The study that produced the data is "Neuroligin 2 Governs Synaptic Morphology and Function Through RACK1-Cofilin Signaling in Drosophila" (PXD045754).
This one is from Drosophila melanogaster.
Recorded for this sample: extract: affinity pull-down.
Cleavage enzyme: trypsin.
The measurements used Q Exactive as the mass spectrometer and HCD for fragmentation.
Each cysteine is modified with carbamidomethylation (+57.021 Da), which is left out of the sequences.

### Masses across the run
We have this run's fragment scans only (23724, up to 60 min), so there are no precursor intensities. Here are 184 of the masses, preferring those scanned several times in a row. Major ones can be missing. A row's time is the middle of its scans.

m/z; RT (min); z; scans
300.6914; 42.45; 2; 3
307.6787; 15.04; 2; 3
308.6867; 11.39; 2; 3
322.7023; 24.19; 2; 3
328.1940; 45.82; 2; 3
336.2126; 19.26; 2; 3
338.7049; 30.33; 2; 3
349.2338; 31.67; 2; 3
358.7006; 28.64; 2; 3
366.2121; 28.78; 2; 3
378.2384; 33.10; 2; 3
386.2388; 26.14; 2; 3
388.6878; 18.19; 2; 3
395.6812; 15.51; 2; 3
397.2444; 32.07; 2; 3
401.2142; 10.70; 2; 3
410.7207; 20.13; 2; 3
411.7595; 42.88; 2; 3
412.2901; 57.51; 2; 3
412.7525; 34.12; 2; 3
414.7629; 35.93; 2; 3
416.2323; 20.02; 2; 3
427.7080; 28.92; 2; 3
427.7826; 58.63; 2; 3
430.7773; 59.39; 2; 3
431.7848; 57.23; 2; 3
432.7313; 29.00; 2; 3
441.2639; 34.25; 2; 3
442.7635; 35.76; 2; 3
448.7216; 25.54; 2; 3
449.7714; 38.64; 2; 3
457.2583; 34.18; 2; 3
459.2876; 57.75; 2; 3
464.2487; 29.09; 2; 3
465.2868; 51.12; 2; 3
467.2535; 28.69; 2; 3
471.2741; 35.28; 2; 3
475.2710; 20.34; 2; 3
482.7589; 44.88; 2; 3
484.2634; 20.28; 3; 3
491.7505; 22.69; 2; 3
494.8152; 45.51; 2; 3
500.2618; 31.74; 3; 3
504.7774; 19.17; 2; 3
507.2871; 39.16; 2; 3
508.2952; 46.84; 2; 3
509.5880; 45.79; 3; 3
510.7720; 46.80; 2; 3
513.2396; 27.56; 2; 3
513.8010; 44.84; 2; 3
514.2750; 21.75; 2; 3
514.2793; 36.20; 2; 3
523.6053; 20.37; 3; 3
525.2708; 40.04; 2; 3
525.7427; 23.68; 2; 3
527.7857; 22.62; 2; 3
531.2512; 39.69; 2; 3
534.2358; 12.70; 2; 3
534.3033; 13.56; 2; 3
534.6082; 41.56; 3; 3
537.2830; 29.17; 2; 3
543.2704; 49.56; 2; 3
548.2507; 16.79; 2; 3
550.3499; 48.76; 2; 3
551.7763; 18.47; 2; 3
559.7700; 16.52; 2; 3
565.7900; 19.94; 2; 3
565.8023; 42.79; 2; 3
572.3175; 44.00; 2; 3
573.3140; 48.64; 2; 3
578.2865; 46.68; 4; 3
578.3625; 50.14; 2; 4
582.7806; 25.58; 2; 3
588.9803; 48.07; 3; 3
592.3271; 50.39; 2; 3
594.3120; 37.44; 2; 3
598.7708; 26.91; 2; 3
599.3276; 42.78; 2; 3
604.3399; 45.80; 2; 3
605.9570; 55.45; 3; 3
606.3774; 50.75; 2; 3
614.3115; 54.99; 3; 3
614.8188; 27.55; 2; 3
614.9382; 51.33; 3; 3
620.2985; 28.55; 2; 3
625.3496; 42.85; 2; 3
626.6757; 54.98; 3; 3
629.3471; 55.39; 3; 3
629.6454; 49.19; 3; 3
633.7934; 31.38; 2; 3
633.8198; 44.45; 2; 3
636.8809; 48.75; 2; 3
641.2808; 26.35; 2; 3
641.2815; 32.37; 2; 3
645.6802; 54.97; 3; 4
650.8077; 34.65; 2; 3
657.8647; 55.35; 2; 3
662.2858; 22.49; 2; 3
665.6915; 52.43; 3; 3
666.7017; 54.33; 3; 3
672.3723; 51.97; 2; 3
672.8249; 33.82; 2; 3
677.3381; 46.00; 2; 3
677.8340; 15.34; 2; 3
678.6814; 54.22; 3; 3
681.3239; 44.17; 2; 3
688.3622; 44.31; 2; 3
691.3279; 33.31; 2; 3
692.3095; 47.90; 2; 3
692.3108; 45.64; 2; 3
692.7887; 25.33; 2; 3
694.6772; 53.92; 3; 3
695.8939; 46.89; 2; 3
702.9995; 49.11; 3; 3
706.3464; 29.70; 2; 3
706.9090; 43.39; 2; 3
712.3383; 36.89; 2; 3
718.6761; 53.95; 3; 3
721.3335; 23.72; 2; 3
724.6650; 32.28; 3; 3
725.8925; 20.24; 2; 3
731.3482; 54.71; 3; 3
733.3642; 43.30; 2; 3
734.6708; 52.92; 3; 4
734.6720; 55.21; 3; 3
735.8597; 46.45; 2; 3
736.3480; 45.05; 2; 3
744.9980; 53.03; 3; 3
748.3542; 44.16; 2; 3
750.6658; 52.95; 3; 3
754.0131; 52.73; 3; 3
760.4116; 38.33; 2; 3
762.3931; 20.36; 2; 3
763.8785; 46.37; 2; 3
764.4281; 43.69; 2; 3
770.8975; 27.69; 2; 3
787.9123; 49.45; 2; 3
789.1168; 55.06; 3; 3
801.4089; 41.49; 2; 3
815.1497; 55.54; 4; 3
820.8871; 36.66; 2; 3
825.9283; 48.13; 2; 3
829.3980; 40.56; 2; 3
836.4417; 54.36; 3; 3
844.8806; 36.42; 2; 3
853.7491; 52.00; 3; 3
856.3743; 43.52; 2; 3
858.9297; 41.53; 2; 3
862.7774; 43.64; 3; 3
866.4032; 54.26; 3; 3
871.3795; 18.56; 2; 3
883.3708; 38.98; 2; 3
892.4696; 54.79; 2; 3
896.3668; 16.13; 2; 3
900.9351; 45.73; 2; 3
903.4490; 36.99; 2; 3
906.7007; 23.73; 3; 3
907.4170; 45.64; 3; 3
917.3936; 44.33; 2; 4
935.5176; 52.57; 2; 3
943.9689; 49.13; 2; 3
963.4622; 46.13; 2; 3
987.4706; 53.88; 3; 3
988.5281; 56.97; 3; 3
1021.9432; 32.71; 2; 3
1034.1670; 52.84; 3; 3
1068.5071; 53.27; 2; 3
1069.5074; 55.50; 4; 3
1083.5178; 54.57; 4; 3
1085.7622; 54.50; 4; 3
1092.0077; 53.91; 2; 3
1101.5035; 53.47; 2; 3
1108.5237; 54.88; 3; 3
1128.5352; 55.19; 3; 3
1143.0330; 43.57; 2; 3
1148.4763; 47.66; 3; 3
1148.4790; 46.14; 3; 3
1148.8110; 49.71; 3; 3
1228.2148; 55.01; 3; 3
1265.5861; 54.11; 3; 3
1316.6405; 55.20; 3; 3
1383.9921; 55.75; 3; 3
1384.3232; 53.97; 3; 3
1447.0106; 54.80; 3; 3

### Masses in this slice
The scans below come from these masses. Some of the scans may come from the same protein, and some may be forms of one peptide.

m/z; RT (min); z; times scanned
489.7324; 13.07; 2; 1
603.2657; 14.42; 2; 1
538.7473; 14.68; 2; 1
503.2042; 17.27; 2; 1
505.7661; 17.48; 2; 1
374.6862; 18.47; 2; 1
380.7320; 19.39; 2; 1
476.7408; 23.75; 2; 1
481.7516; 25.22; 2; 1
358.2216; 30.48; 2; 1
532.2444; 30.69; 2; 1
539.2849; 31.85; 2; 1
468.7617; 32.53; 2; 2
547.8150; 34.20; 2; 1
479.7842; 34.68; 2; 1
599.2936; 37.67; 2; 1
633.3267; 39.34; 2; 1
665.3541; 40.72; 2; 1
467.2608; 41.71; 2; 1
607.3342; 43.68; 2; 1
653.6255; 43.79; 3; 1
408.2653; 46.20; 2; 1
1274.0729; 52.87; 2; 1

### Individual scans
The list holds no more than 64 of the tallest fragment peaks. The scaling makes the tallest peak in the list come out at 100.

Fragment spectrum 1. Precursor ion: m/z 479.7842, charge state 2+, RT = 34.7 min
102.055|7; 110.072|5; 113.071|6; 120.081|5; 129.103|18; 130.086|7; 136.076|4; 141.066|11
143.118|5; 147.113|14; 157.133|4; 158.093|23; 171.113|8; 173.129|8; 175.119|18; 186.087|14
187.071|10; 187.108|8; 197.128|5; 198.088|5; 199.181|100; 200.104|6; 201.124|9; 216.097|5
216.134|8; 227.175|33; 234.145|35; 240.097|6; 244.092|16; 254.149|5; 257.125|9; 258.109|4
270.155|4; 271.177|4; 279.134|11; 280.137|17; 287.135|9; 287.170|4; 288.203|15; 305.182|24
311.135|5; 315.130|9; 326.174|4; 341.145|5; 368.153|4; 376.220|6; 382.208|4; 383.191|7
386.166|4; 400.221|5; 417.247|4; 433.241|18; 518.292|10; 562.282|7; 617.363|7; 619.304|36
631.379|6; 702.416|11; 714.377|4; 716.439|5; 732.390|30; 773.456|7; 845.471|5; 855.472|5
Identified fragments: 147.113 y1, 234.145 y2, 305.182 y3, 376.220 y4, 433.241 y5, 562.282 y6, 619.304 y7, 732.390 y8, 845.471 y9, 227.175 b2, 129.103 y1-H2O, 130.086 y1-NH3, 216.134 y2-H2O, 287.170 y3-H2O, 714.377 y8-H2O, 199.181 a2, 143.118 int LG-CO, 171.113 int LG, 187.071 int GE, 200.104 int GAA, 240.097 int EGA-H2O, 244.092 int GEG, 258.109 int EGA, 287.135 int GAAS, 315.130 int GEGA, 102.055 imm. E
Peptide: LLLGEGAASK
Confidence: high, 99%
Source protein: Aquaporin (AQP, Q7KY01)

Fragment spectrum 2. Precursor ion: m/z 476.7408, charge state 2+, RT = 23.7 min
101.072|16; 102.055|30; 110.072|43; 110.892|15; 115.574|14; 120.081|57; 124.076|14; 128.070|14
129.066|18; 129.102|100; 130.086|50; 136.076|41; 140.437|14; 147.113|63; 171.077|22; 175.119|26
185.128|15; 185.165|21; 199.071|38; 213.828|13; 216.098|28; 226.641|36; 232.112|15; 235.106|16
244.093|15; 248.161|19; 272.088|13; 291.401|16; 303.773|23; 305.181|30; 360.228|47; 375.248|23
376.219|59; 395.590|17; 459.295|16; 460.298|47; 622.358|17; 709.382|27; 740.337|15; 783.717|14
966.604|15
Identified fragments: 147.113 y1, 248.161 y2, 305.181 y3, 376.219 y4, 622.358 y6, 709.382 y7, 244.093 b2, 129.102 y1-H2O, 130.086 y1-NH3, 216.098 a2, 102.055 imm. E, 120.081 imm. F
Peptide: NESFVAGTK
Confidence: high, 99%
Source protein: Elongator complex protein 4 (Elp4, Q9VMQ7)

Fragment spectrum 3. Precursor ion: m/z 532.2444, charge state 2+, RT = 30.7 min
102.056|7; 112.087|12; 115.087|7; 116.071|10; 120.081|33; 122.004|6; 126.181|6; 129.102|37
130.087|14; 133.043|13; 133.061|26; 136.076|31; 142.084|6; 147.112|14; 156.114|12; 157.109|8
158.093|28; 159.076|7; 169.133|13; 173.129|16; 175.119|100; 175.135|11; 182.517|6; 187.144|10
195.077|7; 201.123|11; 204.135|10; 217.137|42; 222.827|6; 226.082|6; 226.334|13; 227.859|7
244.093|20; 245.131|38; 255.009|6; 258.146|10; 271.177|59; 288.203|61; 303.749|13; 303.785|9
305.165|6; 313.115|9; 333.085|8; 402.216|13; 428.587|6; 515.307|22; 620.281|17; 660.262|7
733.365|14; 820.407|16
Identified fragments: 175.119 y1, 288.203 y2, 620.281 y5, 733.365 y6, 244.093 b2, 157.109 y1-H2O, 158.093 y1-NH3, 271.177 y2-NH3, 226.082 b2-H2O, 313.115 b3-H2O, 333.085 int CGD, 112.087 imm. R-NH3, 133.043 imm. C(cam)
Peptide: DQSICGDLR
Confidence: fairly high, 90%
Source protein: ER membrane protein complex subunit 1 (EMC1, Q9VHY6)

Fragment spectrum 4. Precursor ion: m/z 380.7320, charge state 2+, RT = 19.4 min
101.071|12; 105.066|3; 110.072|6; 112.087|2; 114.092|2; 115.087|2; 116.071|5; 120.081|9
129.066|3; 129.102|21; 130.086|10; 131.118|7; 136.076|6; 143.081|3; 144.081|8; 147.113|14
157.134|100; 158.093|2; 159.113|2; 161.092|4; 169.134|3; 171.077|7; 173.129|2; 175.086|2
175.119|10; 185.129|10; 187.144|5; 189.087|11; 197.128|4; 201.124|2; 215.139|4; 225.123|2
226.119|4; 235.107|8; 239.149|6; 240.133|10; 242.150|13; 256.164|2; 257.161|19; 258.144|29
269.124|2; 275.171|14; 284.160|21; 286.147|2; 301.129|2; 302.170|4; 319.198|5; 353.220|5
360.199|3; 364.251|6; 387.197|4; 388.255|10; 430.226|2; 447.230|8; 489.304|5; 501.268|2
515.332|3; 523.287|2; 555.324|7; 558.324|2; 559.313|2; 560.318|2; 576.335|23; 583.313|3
Identified fragments: 147.113 y1, 275.171 y2, 388.255 y3, 489.304 y4, 576.335 y5, 185.129 b2, 129.102 y1-H2O, 130.086 y1-NH3, 257.161 y2-H2O, 258.144 y2-NH3, 558.324 y5-H2O, 559.313 y5-NH3, 157.134 a2, 161.092 int ST-CO, 171.077 int ST-H2O, 173.129 int IS-CO, 187.144 int TL-CO, 189.087 int ST, 197.128 int TL-H2O, 201.124 int IS, 215.139 int TL, 242.150 int LQ, 284.160 int IST-H2O, 302.170 int IST, 101.071 imm. Q
Peptide: AISTLQK
Confidence: high, 99%
Source protein: Low molecular weight phosphotyrosine protein phosphatase 1 (primo-1, P82890)

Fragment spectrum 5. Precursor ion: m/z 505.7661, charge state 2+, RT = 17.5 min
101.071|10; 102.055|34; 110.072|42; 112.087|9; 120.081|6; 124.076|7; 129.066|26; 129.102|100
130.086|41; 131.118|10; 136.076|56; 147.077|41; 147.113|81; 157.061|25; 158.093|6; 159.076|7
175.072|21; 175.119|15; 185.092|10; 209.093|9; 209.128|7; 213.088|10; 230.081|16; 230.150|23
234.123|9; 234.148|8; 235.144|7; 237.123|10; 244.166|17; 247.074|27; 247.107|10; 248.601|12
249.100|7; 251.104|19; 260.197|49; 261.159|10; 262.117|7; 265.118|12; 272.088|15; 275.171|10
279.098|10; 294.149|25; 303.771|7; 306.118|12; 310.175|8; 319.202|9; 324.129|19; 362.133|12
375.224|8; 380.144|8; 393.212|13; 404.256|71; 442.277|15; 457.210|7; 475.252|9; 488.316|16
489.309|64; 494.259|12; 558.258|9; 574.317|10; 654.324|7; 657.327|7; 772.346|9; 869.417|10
Identified fragments: 147.113 y1, 275.171 y3, 475.252 y5, 574.317 y6, 324.129 b3, 129.102 y1-H2O, 130.086 y1-NH3, 306.118 b3-H2O, 159.076 a2, 102.055 imm. E, 110.072 imm. H
Peptide: GEHLVAEGAK
Confidence: high, 99%
Source protein: Probable prefoldin subunit 2 (Pfdn2, Q9VTE5)

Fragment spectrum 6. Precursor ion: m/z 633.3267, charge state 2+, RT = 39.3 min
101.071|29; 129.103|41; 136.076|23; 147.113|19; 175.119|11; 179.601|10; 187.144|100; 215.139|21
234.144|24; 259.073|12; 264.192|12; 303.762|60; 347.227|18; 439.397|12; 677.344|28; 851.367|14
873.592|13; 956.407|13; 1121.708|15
Identified fragments: 147.113 y1, 234.144 y2, 347.227 y3, 677.344 y6, 215.139 b2, 129.103 y1-H2O, 187.144 a2, 101.071 imm. Q
Peptide: TIQM[+15.9949]VTNDLSK
Confidence: high, 99%
Source protein: Probable prefoldin subunit 2 (Pfdn2, Q9VTE5)

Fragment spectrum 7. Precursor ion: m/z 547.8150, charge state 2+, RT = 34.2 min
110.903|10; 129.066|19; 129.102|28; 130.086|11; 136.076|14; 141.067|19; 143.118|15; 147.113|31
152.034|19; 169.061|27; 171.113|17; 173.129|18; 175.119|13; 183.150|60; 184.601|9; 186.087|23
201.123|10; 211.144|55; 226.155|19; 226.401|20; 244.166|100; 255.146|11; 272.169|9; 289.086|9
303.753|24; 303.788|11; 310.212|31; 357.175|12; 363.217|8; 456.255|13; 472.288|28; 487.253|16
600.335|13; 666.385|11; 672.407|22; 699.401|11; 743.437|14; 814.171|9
Identified fragments: 147.113 y1, 244.166 y2, 487.253 y5, 600.335 y6, 699.401 y7, 186.087 b2, 129.102 y1-H2O, 130.086 y1-NH3, 226.155 y2-H2O, 169.061 b2-NH3, 255.146 a3, 310.212 int PIV, 357.175 int LGAD
Peptide: GQPIVLGADPK
Confidence: high, 99%
Source protein: Actin-interacting protein 1 (flr, Q9VU68)

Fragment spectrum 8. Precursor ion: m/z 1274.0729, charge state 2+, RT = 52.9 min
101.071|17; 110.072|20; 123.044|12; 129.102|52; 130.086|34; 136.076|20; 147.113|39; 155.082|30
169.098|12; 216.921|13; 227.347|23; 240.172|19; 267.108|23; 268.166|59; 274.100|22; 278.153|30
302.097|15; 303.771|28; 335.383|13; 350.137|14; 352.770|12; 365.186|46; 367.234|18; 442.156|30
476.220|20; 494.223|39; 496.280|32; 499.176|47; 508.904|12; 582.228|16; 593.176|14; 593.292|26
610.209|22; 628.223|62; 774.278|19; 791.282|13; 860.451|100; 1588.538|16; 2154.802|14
Identified fragments: 147.113 y1, 278.153 y2, 365.186 y3, 494.223 y4, 593.292 y5, 860.451 y8, 442.156 b4, 499.176 b5, 628.223 b6, 791.282 b7, 129.102 y1-H2O, 130.086 y1-NH3, 476.220 y4-H2O, 610.209 b6-H2O, 155.082 int PG, 267.108 int EH, 268.166 int PGI, 274.100 int TDG, 302.097 int DGE, 367.234 int VPGI, 101.071 imm. Q, 110.072 imm. H, 136.076 imm. Y
Peptide: [-17.0265]-QNTDGEYAMLEHESVPGIVESMK
Confidence: fairly high, 90%
Source protein: Isocitrate dehydrogenase (NAD(+)) 3 non-catalytic subunit gamma, isoform A (Idh3g, Q8MT18)

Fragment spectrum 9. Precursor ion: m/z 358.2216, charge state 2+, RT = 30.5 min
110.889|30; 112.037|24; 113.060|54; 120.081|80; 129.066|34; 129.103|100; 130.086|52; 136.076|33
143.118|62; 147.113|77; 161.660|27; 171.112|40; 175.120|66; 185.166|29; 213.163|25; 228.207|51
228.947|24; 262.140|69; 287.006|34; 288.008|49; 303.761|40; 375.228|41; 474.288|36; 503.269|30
Identified fragments: 147.113 y1, 262.140 y2, 375.228 y3, 474.288 y4, 129.066 b2, 129.103 y1-H2O, 130.086 y1-NH3
Peptide: AGIVLDK
Confidence: fairly high, 90%
Source protein: Alanine--tRNA ligase, cytoplasmic (AlaRS, Q9VLM8)

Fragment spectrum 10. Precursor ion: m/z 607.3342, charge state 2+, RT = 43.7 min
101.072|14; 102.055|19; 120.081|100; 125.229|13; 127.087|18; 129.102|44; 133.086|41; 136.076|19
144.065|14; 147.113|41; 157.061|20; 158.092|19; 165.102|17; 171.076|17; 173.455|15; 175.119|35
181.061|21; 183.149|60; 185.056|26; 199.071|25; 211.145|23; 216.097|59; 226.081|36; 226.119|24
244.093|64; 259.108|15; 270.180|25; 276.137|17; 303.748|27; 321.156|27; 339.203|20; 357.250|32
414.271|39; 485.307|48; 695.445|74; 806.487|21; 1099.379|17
Identified fragments: 147.113 y1, 357.250 y3, 414.271 y4, 485.307 y5, 695.445 y7, 244.093 b2, 129.102 y1-H2O, 226.081 b2-H2O, 216.097 a2, 183.149 int PI-CO, 211.145 int PI, 226.119 int QP, 276.137 int FQ, 339.203 int QPI, 101.072 imm. Q, 102.055 imm. E, 120.081 imm. F
Peptide: NEFQPIAGPIK
Confidence: high, 99%
Source protein: Actin-interacting protein 1 (flr, Q9VU68)

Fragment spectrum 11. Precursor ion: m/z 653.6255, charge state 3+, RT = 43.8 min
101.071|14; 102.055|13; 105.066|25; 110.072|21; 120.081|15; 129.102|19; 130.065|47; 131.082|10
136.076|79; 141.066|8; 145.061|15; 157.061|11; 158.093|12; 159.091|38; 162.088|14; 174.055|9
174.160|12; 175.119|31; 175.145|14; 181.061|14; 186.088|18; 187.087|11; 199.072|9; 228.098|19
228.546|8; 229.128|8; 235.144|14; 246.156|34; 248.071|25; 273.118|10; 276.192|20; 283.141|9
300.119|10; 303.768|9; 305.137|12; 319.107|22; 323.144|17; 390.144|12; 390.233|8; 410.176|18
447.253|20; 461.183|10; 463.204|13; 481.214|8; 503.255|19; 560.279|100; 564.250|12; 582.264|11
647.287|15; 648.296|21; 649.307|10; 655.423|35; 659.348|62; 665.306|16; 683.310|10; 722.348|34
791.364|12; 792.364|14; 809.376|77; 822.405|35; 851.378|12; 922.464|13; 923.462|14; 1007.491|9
Identified fragments: no ion series assigned
Peptide: unassigned

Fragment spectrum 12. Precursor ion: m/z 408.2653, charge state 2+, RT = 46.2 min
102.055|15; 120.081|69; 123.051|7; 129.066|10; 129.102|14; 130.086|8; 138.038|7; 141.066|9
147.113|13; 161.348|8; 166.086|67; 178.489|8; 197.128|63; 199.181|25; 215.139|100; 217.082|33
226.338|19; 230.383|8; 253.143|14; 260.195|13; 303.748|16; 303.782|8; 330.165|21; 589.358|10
Identified fragments: 147.113 y1, 260.195 y2, 215.139 b2, 330.165 b3, 129.102 y1-H2O, 130.086 y1-NH3, 197.128 b2-H2O
Peptide: TLDIILK
Confidence: fairly high, 95%
Source protein: PRKCA-binding protein (PICK1, X2JDZ1)

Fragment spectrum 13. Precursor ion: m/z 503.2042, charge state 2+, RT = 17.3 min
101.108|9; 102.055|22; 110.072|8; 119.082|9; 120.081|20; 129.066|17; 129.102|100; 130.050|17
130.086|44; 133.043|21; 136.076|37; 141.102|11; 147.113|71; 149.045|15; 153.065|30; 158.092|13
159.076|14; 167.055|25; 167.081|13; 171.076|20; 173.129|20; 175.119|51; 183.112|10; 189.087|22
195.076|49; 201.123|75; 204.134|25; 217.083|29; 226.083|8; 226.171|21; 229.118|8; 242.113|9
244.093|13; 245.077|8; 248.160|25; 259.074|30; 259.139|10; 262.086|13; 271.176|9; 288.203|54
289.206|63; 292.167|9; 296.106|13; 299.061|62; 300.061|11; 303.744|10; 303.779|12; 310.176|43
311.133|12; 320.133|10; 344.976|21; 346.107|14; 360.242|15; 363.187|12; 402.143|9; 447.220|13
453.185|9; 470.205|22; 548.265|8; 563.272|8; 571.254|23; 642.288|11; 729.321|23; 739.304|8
Identified fragments: 147.113 y1, 310.176 y2, 470.205 y3, 571.254 y4, 642.288 y5, 729.321 y6, 130.050 b1, 129.102 y1-H2O, 130.086 y1-NH3, 292.167 y2-H2O, 453.185 y3-NH3, 259.074 b2-H2O, 346.107 b3-H2O, 102.055 a1, 101.108 imm. K, 133.043 imm. C(cam), 136.076 imm. Y
Peptide: [+42.0106]-SM[+15.9949]SATCYK
Confidence: high, 99%
Source protein: CCHC-type zinc finger nucleic acid binding protein (CNBP, Q8T8R1)

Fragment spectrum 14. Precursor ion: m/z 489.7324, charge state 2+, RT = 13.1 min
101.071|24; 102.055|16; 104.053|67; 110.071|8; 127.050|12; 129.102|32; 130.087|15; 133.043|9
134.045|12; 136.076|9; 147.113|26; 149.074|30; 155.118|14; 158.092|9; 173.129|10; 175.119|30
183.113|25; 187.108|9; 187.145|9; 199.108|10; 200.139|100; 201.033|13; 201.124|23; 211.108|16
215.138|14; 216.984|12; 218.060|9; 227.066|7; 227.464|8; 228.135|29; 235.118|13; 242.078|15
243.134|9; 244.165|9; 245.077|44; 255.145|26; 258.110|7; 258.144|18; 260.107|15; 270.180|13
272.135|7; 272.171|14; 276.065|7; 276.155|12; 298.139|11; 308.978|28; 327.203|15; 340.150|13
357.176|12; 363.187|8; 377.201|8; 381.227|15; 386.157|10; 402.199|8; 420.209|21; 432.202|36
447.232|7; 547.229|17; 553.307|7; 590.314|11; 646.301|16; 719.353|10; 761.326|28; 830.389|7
Identified fragments: 147.113 y1, 276.155 y2, 363.187 y3, 420.209 y4, 590.314 y6, 719.353 y7, 260.107 b2, 129.102 y1-H2O, 130.087 y1-NH3, 258.144 y2-H2O, 402.199 y4-H2O, 830.389 y8-NH3, 101.071 imm. Q, 102.055 imm. E, 104.053 imm. M
Peptide: MQEVAGSEK
Confidence: high, 99%
Source protein: Glutamate synthase [NADH] (Glts, M9NFH8)

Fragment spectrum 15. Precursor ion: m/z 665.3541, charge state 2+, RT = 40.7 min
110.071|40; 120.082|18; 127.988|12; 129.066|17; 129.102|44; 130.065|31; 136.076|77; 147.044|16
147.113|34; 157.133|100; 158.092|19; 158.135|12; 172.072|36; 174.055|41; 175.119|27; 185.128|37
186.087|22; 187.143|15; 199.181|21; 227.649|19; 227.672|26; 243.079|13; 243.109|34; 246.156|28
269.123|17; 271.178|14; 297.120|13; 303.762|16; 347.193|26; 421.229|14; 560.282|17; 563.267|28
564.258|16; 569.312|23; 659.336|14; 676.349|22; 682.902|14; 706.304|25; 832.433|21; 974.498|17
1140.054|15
Identified fragments: 147.113 y1, 347.193 y3, 563.267 y5, 676.349 y6, 832.433 y8, 974.498 y10, 185.128 b2, 129.102 y1-H2O, 659.336 y6-NH3, 157.133 a2, 243.109 int GNA, 158.135 a2 iso1
Peptide: ALGNAAGVLTDAEK
Confidence: high, 99%
Source protein: RH07106p (Dmel\CG3061, Q9VFP0)

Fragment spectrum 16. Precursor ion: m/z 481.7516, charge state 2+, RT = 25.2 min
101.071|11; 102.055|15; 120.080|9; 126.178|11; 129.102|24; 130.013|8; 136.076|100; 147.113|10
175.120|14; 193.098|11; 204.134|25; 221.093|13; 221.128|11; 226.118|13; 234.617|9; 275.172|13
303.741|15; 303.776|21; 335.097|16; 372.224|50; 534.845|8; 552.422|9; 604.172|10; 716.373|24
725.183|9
Identified fragments: 147.113 y1, 204.134 y2, 275.172 y3, 372.224 y4, 221.093 b2, 129.102 y1-H2O, 193.098 a2, 226.118 int PAG, 102.055 imm. E, 136.076 imm. Y
Peptide: YGEAGLPAGK
Confidence: fairly high, 90%
Source protein: Glutamate synthase [NADH] (Glts, M9NFH8)

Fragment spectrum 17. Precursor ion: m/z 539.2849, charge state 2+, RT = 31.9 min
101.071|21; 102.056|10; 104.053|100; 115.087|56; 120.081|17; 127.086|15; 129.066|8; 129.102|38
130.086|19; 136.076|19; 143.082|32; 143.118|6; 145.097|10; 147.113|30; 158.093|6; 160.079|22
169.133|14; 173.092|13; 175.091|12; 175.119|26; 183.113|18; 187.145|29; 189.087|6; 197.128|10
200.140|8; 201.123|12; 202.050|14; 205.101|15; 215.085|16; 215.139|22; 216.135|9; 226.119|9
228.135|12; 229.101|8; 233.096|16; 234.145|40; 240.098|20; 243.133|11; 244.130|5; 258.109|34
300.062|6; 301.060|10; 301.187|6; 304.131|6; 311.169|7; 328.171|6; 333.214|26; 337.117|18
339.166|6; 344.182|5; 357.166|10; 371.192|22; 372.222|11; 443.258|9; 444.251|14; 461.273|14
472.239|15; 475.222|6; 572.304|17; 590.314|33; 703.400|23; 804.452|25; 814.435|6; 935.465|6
Identified fragments: 147.113 y1, 234.145 y2, 333.214 y3, 461.273 y4, 590.314 y5, 703.400 y6, 804.452 y7, 143.082 b2, 129.102 y1-H2O, 130.086 y1-NH3, 216.135 y2-H2O, 443.258 y4-H2O, 444.251 y4-NH3, 572.304 y5-H2O, 115.087 a2, 187.145 int TI-CO, 197.128 int TI-H2O, 200.140 int QV-CO, 205.101 int MT-CO, 215.085 int MT-H2O, 215.139 int TI, 228.135 int QV, 233.096 int MT, 240.098 int EQ-H2O, 243.133 int IE, 258.109 int EQ, 304.131 int AMT, 344.182 int TIE, 371.192 int IEQ, 472.239 int TIEQ, 475.222 int MTIE, 101.071 imm. Q, 102.056 imm. E, 104.053 imm. M
Peptide: AAMTIEQVSK
Confidence: high, 99%
Source protein: Alanine--tRNA ligase, cytoplasmic (AlaRS, Q9VLM8)

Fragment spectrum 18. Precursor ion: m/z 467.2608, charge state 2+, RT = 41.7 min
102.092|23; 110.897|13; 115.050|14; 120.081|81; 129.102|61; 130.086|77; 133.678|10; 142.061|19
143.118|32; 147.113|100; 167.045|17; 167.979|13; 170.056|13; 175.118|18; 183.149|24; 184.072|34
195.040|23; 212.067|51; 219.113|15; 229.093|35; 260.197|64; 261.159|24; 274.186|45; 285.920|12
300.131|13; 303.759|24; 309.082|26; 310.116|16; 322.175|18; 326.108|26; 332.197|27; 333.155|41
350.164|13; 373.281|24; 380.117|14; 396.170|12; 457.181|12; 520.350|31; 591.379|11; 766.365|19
Identified fragments: 147.113 y1, 260.197 y2, 373.281 y3, 520.350 y4, 229.093 b2, 129.102 y1-H2O, 130.086 y1-NH3, 212.067 b2-NH3, 326.108 b3-NH3, 219.113 int AF, 261.159 int FL, 300.131 int NNA, 332.197 int AFL, 333.155 int NAF, 120.081 imm. F
Peptide: NNNAFLLK
Confidence: high, 99%
Source protein: Large ribosomal subunit protein eL28 (RpL28, Q9VZS5)

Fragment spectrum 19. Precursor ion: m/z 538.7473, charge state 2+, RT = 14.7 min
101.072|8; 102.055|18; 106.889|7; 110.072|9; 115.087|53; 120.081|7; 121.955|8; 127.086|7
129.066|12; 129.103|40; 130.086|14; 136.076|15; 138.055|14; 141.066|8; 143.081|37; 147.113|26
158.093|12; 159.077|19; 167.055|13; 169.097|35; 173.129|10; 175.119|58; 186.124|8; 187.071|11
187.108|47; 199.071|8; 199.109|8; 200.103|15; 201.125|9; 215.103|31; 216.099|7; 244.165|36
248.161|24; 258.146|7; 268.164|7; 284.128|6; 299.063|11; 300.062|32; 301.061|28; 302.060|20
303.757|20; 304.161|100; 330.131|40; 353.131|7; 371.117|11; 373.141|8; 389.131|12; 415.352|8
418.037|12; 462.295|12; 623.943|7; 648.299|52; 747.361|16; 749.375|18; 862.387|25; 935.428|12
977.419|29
Identified fragments: 175.119 y1, 304.161 y2, 648.299 y5, 747.361 y6, 862.387 y7, 977.419 y8, 215.103 b2, 330.131 b3, 158.093 y1-NH3, 187.108 a2, 101.072 imm. Q, 102.055 imm. E
Peptide: VDDVTQDER
Confidence: high, 99%
Source protein: RE19263p (Dmel\CG11396, Q9VPB6)

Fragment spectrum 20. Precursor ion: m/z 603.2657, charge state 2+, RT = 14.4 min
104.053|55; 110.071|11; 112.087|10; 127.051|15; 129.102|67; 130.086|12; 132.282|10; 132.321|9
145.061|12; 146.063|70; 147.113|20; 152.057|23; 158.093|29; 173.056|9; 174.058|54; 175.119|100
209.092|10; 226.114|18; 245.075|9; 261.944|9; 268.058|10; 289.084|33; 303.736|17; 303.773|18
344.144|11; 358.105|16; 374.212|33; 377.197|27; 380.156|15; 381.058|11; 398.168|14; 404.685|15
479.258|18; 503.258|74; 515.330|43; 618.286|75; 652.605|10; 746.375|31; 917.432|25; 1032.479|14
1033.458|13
Identified fragments: 175.119 y1, 374.212 y3, 503.258 y4, 618.286 y5, 746.375 y6, 917.432 y8, 1032.479 y9, 174.058 b1, 289.084 b2, 158.093 y1-NH3, 146.063 a1, 145.061 int DG-CO, 173.056 int DG, 245.075 int DE, 104.053 imm. M, 112.087 imm. R-NH3
Peptide: [+42.0106]-MDGNKDEAQR
Confidence: high, 99%
Source protein: RH07106p (Dmel\CG3061, Q9VFP0)

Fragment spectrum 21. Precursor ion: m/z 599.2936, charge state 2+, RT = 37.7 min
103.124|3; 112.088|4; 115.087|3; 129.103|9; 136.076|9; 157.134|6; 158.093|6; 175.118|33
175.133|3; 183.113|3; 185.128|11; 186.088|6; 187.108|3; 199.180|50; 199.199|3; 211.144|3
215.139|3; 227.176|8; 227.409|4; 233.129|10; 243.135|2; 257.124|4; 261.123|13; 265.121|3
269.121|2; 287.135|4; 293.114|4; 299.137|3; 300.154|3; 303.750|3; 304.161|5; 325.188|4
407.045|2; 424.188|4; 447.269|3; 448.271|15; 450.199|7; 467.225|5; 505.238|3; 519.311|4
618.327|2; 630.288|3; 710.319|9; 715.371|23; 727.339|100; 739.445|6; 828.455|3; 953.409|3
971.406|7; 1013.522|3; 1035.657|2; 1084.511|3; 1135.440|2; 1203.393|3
Identified fragments: 175.118 y1, 304.161 y2, 467.225 y3, 630.288 y4, 727.339 y5, 971.406 y7, 227.176 b2, 158.093 y1-NH3, 287.135 y2-NH3, 450.199 y3-NH3, 710.319 y5-NH3, 953.409 y7-H2O, 199.180 a2, 215.139 int IE-CO, 233.129 int PY-CO, 243.135 int IE, 261.123 int PY, 293.114 int YE, 424.188 int PYY, 112.088 imm. R-NH3, 136.076 imm. Y
Peptide: IIEDPYYER
Confidence: high, 99%
Source protein: Low molecular weight phosphotyrosine protein phosphatase 1 (primo-1, P82890)

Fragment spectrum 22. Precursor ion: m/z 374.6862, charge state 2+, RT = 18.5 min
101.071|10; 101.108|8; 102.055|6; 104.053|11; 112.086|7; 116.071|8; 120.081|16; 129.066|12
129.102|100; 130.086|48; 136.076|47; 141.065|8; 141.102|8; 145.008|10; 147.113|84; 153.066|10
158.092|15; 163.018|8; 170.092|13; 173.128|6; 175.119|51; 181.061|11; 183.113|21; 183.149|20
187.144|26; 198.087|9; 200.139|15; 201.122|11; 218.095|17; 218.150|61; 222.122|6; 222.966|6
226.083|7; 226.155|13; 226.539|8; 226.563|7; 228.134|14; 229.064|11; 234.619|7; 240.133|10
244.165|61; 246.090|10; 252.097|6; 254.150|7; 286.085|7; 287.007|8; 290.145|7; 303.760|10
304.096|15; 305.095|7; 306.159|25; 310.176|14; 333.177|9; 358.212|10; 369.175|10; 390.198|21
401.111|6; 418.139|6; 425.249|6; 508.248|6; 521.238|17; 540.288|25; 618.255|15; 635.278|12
Identified fragments: 147.113 y1, 218.150 y2, 333.177 y3, 390.198 y4, 521.238 y5, 635.278 y6, 228.134 b2, 129.102 y1-H2O, 130.086 y1-NH3, 201.122 y2-NH3, 618.255 y6-NH3, 200.139 a2, 304.096 int MGD, 418.139 int NMGD, 101.108 imm. K, 104.053 imm. M
Peptide: INMGDAK
Confidence: high, 99%
Source protein: Integrin-linked kinase (Ilk, Q9NHC7)

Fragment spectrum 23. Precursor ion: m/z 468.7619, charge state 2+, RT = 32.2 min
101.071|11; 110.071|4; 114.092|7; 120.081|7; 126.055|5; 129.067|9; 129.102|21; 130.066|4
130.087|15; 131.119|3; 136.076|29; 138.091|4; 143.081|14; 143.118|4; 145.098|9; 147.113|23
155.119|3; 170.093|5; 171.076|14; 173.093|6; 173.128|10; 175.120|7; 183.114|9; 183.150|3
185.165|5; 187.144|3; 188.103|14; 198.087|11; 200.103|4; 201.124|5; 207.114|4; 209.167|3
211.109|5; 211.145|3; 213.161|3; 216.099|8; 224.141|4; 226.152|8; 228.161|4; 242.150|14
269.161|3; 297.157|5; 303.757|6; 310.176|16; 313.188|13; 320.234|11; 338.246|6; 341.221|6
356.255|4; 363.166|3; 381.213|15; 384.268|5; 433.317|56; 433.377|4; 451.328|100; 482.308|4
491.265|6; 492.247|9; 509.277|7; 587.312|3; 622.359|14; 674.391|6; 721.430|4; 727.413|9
Identified fragments: 147.113 y1, 310.176 y2, 381.213 y3, 509.277 y4, 622.359 y5, 721.430 y6, 216.099 b2, 129.102 y1-H2O, 130.087 y1-NH3, 491.265 y4-H2O, 492.247 y4-NH3, 198.087 b2-H2O, 297.157 b3-H2O, 188.103 a2, 313.188 int LQA, 341.221 int VLQ, 363.166 int QAY, 101.071 imm. Q, 136.076 imm. Y
Peptide: NTVLQAYK
Confidence: high, 99%
Source protein: GH16429p (RagC-D, Q7K519)

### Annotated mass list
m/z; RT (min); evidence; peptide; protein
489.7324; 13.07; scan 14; MQEVAGSEK; Glts
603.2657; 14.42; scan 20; [+42.0106]-MDGNKDEAQR; RH07106p (Q9VFP0)
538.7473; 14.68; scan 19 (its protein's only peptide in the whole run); VDDVTQDER; RE19263p (Q9VPB6) (rests on one peptide)
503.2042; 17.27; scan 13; [+42.0106]-SM[+15.9949]SATCYK; CNBP
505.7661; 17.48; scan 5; GEHLVAEGAK; Pfdn2
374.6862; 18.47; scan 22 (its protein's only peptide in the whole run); INMGDAK; Ilk (rests on one peptide)
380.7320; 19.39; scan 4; AISTLQK; primo-1
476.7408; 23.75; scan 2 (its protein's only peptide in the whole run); NESFVAGTK; Elp4 (rests on one peptide)
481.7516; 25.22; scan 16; YGEAGLPAGK; Glts
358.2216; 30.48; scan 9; AGIVLDK; AlaRS
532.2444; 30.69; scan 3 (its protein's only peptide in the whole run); DQSICGDLR; EMC1 (rests on one peptide)
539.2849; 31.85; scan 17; AAMTIEQVSK; AlaRS
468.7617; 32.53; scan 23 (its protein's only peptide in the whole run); NTVLQAYK; RagC-D (rests on one peptide)
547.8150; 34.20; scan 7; GQPIVLGADPK; flr
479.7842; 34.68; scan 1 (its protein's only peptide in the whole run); LLLGEGAASK; AQP (rests on one peptide)
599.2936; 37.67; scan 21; IIEDPYYER; primo-1
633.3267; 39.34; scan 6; TIQM[+15.9949]VTNDLSK; Pfdn2
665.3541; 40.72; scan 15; ALGNAAGVLTDAEK; RH07106p (Q9VFP0)
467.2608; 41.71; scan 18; NNNAFLLK; RpL28
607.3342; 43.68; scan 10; NEFQPIAGPIK; flr
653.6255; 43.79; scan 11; not assigned; -
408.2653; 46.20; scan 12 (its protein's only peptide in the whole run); TLDIILK; PICK1 (rests on one peptide)
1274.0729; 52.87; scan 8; [-17.0265]-QNTDGEYAMLEHESVPGIVESMK; Idh3g

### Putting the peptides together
- Scans 4 and 21: 2 peptides of Low molecular weight phosphotyrosine protein phosphatase 1 (primo-1, P82890). These scans cover residues 55-61 and 121-129 of its 155 residues.
- Scans 5 and 6: 2 peptides of Probable prefoldin subunit 2 (Pfdn2, Q9VTE5). These scans cover residues 89-99 and 117-126 of its 143 residues.
- Scans 7 and 10: 2 peptides of Actin-interacting protein 1 (flr, Q9VU68). These scans cover residues 24-34 and 102-112 of its 608 residues.
- Scans 9 and 17: 2 peptides of Alanine--tRNA ligase, cytoplasmic (AlaRS, Q9VLM8). These scans cover residues 527-533 and 642-651 of its 966 residues.
- Scans 14 and 16: 2 peptides of Glutamate synthase [NADH] (Glts, M9NFH8). These scans cover residues 1359-1368 and 2011-2019 of its 2115 residues.
- Scans 15 and 20: 2 peptides of RH07106p (Dmel\CG3061, Q9VFP0). These scans cover residues 1-10 and 149-162 of its 370 residues.